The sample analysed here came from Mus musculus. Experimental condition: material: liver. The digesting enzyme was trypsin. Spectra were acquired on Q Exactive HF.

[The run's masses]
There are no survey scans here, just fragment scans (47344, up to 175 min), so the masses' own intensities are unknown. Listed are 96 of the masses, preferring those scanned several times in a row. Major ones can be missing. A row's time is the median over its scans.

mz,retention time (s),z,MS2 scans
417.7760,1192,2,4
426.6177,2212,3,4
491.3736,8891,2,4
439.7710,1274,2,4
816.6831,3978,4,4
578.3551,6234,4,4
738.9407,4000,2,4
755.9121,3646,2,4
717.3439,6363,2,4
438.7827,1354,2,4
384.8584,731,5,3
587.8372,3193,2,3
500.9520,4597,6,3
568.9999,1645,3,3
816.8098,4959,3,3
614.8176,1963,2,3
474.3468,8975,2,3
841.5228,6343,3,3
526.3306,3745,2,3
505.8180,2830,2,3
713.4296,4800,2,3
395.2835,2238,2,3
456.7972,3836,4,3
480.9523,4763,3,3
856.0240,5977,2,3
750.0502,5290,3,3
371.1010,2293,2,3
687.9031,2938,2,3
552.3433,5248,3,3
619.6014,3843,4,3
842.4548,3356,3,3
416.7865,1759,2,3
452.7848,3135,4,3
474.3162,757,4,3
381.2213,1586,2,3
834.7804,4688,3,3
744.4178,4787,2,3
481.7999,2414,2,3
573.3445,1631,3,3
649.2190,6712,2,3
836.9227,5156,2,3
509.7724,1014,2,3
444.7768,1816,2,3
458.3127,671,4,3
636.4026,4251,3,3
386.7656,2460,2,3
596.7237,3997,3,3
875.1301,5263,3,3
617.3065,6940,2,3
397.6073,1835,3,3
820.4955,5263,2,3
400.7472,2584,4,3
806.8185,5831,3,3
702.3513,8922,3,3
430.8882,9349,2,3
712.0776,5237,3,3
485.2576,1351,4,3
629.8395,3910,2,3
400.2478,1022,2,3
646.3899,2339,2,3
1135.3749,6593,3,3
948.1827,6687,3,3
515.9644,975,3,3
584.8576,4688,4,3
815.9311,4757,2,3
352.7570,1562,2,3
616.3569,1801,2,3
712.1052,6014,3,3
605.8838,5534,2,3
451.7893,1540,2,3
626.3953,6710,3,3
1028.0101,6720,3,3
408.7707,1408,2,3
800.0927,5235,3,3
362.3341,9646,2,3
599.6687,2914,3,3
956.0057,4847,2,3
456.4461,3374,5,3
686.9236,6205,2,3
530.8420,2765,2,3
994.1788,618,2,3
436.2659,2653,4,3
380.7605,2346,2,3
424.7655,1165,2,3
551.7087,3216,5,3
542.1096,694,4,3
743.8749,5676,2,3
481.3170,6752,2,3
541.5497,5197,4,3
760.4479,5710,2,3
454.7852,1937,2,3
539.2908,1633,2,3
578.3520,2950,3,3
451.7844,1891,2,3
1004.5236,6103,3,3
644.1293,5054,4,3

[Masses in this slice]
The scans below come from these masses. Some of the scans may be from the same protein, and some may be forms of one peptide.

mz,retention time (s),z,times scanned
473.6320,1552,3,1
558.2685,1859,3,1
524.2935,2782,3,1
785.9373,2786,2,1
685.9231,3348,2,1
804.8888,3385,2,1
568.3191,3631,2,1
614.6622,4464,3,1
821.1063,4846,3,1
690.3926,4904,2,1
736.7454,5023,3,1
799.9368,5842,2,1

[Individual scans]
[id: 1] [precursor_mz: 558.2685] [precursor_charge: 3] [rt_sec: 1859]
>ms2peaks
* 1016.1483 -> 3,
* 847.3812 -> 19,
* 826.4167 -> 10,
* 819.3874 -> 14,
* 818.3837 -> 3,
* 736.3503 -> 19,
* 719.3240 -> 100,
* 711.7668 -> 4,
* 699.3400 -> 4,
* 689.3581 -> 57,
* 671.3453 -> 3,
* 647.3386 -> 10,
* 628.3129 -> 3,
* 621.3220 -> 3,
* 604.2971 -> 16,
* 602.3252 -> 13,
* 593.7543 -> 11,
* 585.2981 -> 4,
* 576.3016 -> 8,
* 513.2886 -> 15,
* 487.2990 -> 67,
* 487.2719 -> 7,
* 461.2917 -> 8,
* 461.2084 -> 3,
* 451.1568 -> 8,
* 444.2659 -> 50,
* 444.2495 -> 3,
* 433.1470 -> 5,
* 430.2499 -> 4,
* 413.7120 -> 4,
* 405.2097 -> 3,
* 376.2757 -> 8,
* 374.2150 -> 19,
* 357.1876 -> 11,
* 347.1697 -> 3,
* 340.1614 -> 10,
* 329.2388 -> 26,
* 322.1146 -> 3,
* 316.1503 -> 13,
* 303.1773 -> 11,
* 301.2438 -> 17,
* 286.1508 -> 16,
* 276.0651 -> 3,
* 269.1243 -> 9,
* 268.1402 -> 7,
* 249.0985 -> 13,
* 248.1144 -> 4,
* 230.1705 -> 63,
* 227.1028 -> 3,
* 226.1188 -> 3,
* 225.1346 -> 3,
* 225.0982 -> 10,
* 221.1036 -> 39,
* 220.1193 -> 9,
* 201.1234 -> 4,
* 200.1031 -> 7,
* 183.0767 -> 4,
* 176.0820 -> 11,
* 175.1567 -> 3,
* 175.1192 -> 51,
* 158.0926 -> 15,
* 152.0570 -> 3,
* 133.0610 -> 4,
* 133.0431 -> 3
Best match: (tmt)-VDC(cam)DQHSDIAQR 0.99
Fragment annotation:
133.0431: immonium C(cam)
158.0926: y1-NH3
175.1192: y1
200.1031: internal AQ
225.0982: internal HS
230.1705: tag ion
276.0651: internal DC(cam)
286.1508: y2-NH3
301.2438: a1
303.1773: y2
316.1503: internal SDI
329.2388: b1
357.1876: y3-NH3
374.2150: y3
413.7120: y7++
444.2659: b2
487.2990: y4
576.3016: a3
585.2981: y5-NH3
593.7543: b8++
602.3252: y5
604.2971: b3
671.3453: y6-H2O
689.3581: y6
719.3240: b4
819.3874: a5
826.4167: y7
847.3812: b5

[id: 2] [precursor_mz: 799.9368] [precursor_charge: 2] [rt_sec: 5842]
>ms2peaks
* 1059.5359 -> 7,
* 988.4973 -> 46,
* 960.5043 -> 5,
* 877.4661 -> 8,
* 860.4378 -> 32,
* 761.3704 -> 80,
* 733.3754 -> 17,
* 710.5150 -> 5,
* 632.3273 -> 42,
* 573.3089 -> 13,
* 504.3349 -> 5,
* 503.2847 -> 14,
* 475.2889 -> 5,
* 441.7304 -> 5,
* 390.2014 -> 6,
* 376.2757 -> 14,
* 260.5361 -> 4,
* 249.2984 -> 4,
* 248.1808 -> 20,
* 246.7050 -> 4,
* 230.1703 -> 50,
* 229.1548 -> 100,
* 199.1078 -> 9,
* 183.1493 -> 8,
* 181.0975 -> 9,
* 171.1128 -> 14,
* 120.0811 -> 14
Best match: (tmt)-C(cam)LEEVQALPTPL 0.99
Fragment annotation:
171.1128: internal PT-CO
181.0975: internal PT-H2O
199.1078: internal PT
229.1548: y2
230.1703: tag ion
390.2014: b1
475.2889: a2
503.2847: b2
632.3273: b3
733.3754: a4
761.3704: b4
860.4378: b5
960.5043: a6
988.4973: b6
1059.5359: b7

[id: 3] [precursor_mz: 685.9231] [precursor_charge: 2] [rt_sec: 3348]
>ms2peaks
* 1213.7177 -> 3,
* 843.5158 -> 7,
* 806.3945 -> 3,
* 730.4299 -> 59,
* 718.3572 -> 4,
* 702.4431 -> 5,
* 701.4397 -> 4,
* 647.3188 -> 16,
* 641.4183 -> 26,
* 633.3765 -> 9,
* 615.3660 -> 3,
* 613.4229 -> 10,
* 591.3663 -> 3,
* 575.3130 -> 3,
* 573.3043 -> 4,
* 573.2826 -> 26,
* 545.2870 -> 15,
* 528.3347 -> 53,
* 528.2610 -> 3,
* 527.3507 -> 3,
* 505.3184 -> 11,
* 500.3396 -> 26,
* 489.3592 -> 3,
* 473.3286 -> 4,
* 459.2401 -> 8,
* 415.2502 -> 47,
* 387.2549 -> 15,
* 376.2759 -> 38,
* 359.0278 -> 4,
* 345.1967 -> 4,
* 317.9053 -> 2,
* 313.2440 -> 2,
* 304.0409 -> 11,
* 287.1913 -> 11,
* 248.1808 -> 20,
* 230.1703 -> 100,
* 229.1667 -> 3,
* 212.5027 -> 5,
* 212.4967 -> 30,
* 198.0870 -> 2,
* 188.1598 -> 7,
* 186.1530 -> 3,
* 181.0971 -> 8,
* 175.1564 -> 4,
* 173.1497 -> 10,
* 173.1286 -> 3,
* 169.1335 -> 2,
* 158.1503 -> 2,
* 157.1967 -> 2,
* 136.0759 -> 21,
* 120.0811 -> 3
Best match: (tmt)-GQLLPQEK(tmt) 0.99
Fragment annotation:
230.1703: tag ion
287.1913: b1
376.2759: y1
387.2549: a2
415.2502: b2
500.3396: a3
505.3184: y2
528.3347: b3
613.4229: a4
615.3660: y3-H2O
633.3765: y3
641.4183: b4
730.4299: y4
843.5158: y5

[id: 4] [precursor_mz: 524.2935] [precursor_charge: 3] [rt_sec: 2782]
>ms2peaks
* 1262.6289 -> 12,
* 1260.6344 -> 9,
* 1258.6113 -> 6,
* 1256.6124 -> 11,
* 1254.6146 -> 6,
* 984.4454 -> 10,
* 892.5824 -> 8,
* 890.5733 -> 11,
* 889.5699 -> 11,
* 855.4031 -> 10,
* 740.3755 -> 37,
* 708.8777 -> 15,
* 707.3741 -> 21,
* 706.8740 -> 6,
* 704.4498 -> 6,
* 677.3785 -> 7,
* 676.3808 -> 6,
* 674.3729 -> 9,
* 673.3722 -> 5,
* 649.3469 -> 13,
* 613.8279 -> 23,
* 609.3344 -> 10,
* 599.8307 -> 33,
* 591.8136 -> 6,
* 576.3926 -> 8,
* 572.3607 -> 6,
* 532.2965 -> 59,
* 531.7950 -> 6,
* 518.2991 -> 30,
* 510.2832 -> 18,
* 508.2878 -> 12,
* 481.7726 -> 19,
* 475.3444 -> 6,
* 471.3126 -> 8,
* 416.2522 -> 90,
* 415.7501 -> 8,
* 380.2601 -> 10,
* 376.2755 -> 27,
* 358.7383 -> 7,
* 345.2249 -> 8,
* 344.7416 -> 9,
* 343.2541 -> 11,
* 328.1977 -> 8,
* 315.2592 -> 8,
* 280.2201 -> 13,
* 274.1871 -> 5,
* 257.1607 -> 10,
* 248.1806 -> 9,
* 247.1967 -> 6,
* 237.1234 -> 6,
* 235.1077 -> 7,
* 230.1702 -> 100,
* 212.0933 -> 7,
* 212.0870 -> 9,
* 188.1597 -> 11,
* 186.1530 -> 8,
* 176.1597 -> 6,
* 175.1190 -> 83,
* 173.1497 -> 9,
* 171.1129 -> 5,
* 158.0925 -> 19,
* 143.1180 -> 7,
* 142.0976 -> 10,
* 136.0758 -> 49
Best match: (tmt)-K(tmt)EDMTYAVR 0.99
Fragment annotation:
136.0758: immonium Y
143.1180: internal AV-CO
158.0925: y1-NH3
171.1129: internal AV
175.1190: y1
230.1702: tag ion
235.1077: internal YA
257.1607: y2-NH3
274.1871: y2
328.1977: y3-NH3
345.2249: y3
358.7383: b2++
416.2522: b3++
481.7726: b4++
508.2878: y4
532.2965: b5++
609.3344: y5
613.8279: b6++
649.3469: b7++
740.3755: y6
855.4031: y7
984.4454: y8

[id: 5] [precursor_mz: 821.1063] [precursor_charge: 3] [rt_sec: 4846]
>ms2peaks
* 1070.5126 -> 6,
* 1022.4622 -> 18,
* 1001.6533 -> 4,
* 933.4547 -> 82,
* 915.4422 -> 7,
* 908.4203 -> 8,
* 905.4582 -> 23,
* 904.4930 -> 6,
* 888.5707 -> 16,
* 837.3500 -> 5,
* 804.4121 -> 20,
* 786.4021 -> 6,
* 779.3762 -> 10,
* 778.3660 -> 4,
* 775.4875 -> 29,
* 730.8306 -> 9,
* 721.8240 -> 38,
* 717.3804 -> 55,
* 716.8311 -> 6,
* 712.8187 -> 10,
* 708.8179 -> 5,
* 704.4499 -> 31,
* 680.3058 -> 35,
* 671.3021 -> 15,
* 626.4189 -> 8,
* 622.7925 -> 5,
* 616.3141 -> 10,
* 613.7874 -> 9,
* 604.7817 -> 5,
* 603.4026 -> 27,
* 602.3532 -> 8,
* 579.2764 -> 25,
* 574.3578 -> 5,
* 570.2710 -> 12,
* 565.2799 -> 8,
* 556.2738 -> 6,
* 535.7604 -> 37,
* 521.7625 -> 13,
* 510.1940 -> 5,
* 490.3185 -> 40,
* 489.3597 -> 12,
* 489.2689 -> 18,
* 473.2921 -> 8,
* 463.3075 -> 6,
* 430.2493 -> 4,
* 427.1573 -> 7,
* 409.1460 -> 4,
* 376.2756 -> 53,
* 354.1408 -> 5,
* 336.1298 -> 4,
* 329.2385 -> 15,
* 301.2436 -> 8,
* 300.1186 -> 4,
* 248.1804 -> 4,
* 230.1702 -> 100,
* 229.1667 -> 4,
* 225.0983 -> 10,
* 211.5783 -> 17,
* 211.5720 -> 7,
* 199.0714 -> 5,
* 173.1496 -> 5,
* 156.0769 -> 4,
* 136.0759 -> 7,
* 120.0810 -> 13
Best match: (tmt)-VC(cam)IDSEHSSDTLLATLNK(tmt) 0.99
Fragment annotation:
225.0983: internal HS
230.1702: tag ion
301.2436: a1
329.2385: b1
336.1298: internal SEH-H2O
354.1408: internal SEH
376.2756: y1
427.1573: internal HSSD
473.2921: y2-NH3
489.2689: b2
490.3185: y2
535.7604: b7++
570.2710: b8-H2O++
574.3578: a3
579.2764: b8++
602.3532: b3
603.4026: y3
613.7874: b9-H2O++
622.7925: b9++
671.3021: b10-H2O++
680.3058: b10++
704.4499: y4
717.3804: b4
721.8240: b11-H2O++
730.8306: b11++
775.4875: y5
778.3660: b12-H2O++
786.4021: b5-H2O
804.4121: b5
888.5707: y6
905.4582: a6
915.4422: b6-H2O
933.4547: b6
1001.6533: y7
1070.5126: b7

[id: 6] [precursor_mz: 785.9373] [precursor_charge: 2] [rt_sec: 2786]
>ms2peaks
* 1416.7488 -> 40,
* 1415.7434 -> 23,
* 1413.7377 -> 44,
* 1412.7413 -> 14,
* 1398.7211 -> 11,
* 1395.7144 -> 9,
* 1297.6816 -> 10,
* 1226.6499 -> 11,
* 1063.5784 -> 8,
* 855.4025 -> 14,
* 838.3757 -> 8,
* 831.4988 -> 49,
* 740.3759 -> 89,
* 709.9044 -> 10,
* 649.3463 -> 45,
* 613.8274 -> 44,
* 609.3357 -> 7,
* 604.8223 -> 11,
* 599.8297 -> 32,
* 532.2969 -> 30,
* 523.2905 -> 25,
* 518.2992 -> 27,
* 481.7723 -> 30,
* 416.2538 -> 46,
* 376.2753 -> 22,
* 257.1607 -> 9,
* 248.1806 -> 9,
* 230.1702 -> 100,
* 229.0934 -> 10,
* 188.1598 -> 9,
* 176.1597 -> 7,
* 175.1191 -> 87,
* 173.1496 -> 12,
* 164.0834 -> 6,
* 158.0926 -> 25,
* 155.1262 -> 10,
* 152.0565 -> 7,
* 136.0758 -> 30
Same neutral mass as scan 4, at another charge and at about the same time. Recurring here: that scan's b4++, b5++, b6++, b7++, y1, y5, y6 and y7.
Best match: (tmt)-K(tmt)EDMTYAVR 0.99
Fragment annotation:
136.0758: immonium Y
158.0926: y1-NH3
175.1191: y1
230.1702: tag ion
257.1607: y2-NH3
481.7723: b4++
523.2905: b5-H2O++
532.2969: b5++
604.8223: b6-H2O++
609.3357: y5
613.8274: b6++
649.3463: b7++
740.3759: y6
831.4988: b3
838.3757: y7-NH3
855.4025: y7
1063.5784: b5
1226.6499: b6
1297.6816: b7

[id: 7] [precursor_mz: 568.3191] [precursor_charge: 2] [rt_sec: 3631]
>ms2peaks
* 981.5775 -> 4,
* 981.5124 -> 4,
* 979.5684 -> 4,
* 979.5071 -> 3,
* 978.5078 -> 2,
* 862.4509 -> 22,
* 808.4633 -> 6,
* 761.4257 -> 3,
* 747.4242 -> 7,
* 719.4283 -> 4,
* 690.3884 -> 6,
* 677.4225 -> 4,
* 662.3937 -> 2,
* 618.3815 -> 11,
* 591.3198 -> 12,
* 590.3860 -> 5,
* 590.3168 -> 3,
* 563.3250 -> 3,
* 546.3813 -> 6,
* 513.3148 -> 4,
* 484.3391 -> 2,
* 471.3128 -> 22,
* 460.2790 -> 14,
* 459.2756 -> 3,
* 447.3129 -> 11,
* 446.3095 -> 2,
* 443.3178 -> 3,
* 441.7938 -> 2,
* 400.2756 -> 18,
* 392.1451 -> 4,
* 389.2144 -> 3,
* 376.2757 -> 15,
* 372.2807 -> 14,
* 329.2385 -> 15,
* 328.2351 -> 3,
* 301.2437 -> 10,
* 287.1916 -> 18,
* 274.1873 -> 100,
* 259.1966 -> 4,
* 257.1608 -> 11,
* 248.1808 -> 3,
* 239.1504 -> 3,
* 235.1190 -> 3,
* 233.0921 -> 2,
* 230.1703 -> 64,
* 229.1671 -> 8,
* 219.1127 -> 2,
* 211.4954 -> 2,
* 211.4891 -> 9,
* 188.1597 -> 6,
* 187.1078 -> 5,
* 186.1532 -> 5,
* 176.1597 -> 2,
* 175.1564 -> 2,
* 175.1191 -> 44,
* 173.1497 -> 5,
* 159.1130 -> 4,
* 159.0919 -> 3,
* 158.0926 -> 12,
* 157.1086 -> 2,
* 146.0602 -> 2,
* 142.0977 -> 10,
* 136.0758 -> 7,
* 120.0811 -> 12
Best match: (tmt)-GIAFEDVR 0.99
Fragment annotation:
120.0811: immonium F
157.1086: y1-H2O
158.0926: y1-NH3
175.1191: y1
219.1127: internal AF
230.1703: tag ion
257.1608: y2-NH3
259.1966: a1
274.1873: y2
287.1916: b1
372.2807: a2
389.2144: y3
392.1451: internal FED
400.2756: b2
443.3178: a3
471.3128: b3
590.3860: a4
618.3815: b4
719.4283: a5
747.4242: b5
862.4509: b6

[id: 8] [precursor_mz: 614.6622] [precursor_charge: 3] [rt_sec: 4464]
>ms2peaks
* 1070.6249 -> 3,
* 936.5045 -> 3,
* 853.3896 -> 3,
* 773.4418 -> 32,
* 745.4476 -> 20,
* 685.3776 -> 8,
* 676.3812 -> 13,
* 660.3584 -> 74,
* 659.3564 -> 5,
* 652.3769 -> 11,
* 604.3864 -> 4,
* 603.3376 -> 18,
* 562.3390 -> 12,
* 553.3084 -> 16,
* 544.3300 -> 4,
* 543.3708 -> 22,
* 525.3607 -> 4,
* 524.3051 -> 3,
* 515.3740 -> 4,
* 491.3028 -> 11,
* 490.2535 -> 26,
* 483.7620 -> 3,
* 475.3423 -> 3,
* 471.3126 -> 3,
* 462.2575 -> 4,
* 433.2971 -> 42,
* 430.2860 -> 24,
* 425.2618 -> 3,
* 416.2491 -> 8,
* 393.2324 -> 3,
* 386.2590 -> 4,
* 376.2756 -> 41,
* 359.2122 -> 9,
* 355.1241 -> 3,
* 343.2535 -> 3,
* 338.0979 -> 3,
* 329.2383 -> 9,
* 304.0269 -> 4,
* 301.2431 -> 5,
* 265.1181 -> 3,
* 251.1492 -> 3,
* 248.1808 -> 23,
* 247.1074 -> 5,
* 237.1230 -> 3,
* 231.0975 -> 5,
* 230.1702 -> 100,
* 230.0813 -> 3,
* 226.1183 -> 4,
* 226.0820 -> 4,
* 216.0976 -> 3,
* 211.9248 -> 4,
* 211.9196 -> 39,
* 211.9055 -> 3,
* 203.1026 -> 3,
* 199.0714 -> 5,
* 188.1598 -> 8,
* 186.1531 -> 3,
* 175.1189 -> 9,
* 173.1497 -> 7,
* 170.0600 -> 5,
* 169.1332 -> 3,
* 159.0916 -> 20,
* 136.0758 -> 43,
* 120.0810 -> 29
Best match: (tmt)-EMLGLYTENEGK(tmt) 0.99
Fragment annotation:
136.0758: immonium Y
203.1026: internal TE-CO
230.1702: tag ion
231.0975: internal TE
237.1230: internal YT-CO
247.1074: internal YT-H2O
265.1181: internal YT
359.2122: b1
376.2756: y1
433.2971: y2
462.2575: a2
490.2535: b2
544.3300: y3-H2O
562.3390: y3
603.3376: b3
659.3564: y4-NH3
660.3584: b4
676.3812: y4
745.4476: a5
773.4418: b5
936.5045: b6

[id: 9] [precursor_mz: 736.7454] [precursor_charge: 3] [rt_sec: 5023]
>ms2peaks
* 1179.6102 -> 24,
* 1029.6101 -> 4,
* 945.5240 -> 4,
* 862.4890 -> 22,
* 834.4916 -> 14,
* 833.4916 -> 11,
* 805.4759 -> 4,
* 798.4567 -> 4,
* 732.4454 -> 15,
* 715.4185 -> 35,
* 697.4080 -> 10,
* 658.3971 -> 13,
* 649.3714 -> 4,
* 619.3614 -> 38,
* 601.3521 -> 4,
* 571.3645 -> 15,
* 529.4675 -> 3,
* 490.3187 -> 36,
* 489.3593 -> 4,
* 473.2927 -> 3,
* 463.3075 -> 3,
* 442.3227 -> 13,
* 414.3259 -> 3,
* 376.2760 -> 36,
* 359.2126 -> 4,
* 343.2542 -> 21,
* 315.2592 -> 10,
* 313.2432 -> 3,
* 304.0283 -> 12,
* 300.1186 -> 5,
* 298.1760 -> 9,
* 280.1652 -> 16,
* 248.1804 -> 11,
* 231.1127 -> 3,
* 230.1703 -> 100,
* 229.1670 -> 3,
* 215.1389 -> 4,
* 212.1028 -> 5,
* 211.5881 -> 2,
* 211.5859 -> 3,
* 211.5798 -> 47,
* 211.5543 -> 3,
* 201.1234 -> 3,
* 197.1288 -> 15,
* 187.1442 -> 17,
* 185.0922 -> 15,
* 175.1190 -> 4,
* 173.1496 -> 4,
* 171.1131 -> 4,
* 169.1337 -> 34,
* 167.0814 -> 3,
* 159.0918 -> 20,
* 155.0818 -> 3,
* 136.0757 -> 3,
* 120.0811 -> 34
Best match: (tmt)-LVESGFTTDPVTIENK(tmt) 0.99
Fragment annotation:
120.0811: immonium F
169.1337: internal PV-CO
187.1442: internal TI-CO
197.1288: internal PV
201.1234: internal VT
215.1389: internal TI
230.1703: tag ion
280.1652: internal PVT-H2O
298.1760: internal PVT
315.2592: a1
343.2542: b1
376.2760: y1
414.3259: a2
442.3227: b2
473.2927: y2-NH3
490.3187: y2
571.3645: b3
601.3521: y3-H2O
619.3614: y3
658.3971: b4
697.4080: b5-H2O
715.4185: b5
732.4454: y4
833.4916: y5
834.4916: a6
862.4890: b6
945.5240: b7-H2O
1029.6101: y7
1179.6102: b9

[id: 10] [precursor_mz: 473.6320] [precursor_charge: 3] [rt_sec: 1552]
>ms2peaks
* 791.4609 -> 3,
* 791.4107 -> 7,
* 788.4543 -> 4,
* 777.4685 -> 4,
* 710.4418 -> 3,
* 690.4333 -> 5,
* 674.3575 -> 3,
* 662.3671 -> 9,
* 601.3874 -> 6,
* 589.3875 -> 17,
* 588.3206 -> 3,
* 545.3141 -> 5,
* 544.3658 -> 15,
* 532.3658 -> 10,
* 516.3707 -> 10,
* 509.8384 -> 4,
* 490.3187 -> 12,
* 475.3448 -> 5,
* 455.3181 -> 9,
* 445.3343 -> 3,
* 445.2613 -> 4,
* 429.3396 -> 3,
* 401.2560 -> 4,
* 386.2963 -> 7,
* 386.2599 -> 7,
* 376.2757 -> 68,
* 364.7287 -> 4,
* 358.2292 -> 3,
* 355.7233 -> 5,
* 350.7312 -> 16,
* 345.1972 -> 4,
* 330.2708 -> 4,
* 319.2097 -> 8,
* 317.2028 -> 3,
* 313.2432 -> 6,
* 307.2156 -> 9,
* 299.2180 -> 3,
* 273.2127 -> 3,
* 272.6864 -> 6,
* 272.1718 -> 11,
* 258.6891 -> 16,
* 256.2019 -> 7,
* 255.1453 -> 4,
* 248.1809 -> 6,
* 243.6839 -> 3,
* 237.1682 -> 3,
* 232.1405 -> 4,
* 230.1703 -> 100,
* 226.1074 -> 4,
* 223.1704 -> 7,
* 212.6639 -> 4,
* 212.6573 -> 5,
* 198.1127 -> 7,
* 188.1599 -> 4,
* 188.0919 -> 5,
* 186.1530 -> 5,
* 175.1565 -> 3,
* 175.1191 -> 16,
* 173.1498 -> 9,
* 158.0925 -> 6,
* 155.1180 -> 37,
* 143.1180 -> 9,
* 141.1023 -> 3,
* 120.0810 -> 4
Best match: unknown

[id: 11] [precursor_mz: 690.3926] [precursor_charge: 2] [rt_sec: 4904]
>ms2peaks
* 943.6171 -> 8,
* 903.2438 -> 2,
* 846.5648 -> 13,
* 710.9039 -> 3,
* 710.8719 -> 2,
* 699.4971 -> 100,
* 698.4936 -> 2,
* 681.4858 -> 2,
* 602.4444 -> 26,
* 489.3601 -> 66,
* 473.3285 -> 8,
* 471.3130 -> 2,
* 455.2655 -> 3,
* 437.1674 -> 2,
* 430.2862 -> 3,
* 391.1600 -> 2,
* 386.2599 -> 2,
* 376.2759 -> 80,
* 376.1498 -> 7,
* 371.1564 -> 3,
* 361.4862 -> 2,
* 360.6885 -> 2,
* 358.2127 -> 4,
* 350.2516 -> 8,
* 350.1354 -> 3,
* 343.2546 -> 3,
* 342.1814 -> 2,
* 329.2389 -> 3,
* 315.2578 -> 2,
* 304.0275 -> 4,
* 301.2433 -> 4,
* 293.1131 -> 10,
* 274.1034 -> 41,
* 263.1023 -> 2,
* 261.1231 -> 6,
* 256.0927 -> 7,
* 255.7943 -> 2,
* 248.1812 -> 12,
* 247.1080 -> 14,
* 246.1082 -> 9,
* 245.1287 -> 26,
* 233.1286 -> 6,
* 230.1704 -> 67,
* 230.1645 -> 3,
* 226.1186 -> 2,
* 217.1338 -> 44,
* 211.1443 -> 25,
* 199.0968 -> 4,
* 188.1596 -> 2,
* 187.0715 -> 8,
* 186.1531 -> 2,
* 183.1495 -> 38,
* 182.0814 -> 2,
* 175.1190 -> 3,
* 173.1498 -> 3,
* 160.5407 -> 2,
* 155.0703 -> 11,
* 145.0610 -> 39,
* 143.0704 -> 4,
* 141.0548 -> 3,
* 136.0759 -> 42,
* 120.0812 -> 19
Best match: SGEYPFPLIK(tmt) 0.99
Fragment annotation:
120.0812: immonium F
136.0759: immonium Y
145.0610: b2
183.1495: internal PL-CO
187.0715: internal GE
211.1443: internal PL
217.1338: internal PF-CO
230.1704: tag ion
233.1286: internal YP-CO
245.1287: internal PF
246.1082: a3
256.0927: b3-H2O
261.1231: internal YP
274.1034: b3
293.1131: internal EY
342.1814: internal PFP
350.1354: internal GEY
358.2127: internal FPL
376.2759: y1
437.1674: b4
455.2655: internal PFPL
489.3601: y2
602.4444: y3
681.4858: y4-H2O
699.4971: y4
846.5648: y5
943.6171: y6

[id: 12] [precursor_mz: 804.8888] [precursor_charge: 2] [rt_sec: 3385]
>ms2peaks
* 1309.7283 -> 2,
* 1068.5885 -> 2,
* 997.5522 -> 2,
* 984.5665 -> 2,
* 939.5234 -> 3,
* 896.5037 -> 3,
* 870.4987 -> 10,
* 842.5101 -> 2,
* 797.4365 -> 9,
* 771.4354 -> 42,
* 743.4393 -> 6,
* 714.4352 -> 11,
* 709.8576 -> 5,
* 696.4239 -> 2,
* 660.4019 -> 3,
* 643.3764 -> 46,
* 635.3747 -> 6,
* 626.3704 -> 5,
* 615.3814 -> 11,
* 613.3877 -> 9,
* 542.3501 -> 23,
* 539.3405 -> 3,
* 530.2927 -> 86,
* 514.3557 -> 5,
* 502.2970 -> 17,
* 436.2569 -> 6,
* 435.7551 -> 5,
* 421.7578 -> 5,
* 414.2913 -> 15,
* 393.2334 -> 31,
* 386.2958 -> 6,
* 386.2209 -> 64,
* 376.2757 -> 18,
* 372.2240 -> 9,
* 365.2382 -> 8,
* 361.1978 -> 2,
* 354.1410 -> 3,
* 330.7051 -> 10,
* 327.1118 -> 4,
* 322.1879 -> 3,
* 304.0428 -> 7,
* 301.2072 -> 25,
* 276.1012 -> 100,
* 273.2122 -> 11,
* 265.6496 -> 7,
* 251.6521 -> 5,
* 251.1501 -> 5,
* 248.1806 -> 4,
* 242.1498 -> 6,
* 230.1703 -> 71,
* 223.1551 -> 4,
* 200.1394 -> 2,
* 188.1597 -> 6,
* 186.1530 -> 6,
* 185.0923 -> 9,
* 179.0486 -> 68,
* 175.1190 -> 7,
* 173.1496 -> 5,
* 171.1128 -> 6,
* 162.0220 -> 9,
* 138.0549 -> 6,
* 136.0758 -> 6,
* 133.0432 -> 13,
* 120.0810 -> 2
Best match: (tmt)-YHIQVC(cam)TTTPC(cam) 0.99
Fragment annotation:
133.0432: immonium C(cam)
136.0758: immonium Y
179.0486: y1
223.1551: internal HI-CO
230.1703: tag ion
242.1498: internal IQ
251.1501: internal HI
276.1012: y2
365.2382: a1
393.2334: b1
435.7551: b5++
436.2569: b5++ 13C
502.2970: a2
530.2927: b2
615.3814: a3
643.3764: b3
743.4393: a4
771.4354: b4
842.5101: a5
870.4987: b5

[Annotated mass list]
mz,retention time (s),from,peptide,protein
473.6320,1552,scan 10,unknown,-
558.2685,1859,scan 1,(tmt)-VDC(cam)DQHSDIAQR,Erp44
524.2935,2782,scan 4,(tmt)-K(tmt)EDMTYAVR,Srsf1
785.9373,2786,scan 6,(tmt)-K(tmt)EDMTYAVR,Srsf1
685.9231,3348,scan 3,(tmt)-GQLLPQEK(tmt),Ighm
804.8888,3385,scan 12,(tmt)-YHIQVC(cam)TTTPC(cam),Ndufv2
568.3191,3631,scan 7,(tmt)-GIAFEDVR,Acadm
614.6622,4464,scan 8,(tmt)-EMLGLYTENEGK(tmt),a variant or close relative of Hspa4
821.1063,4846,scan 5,(tmt)-VC(cam)IDSEHSSDTLLATLNK(tmt),Atox1
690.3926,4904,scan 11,SGEYPFPLIK(tmt),Acadm
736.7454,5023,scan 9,(tmt)-LVESGFTTDPVTIENK(tmt),Ighm
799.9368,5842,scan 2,(tmt)-C(cam)LEEVQALPTPL,Nhp2

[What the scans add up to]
- Scans 3 and 9: 2 peptides of Immunoglobulin heavy constant mu (Ighm, P01872). These scans cover residues 155-170 and 370-377 of its 454 residues.
- Scans 7 and 11: 2 peptides of Medium-chain specific acyl-CoA dehydrogenase, mitochondrial (Acadm, P45952). These scans cover residues 70-79 and 249-256 of its 421 residues.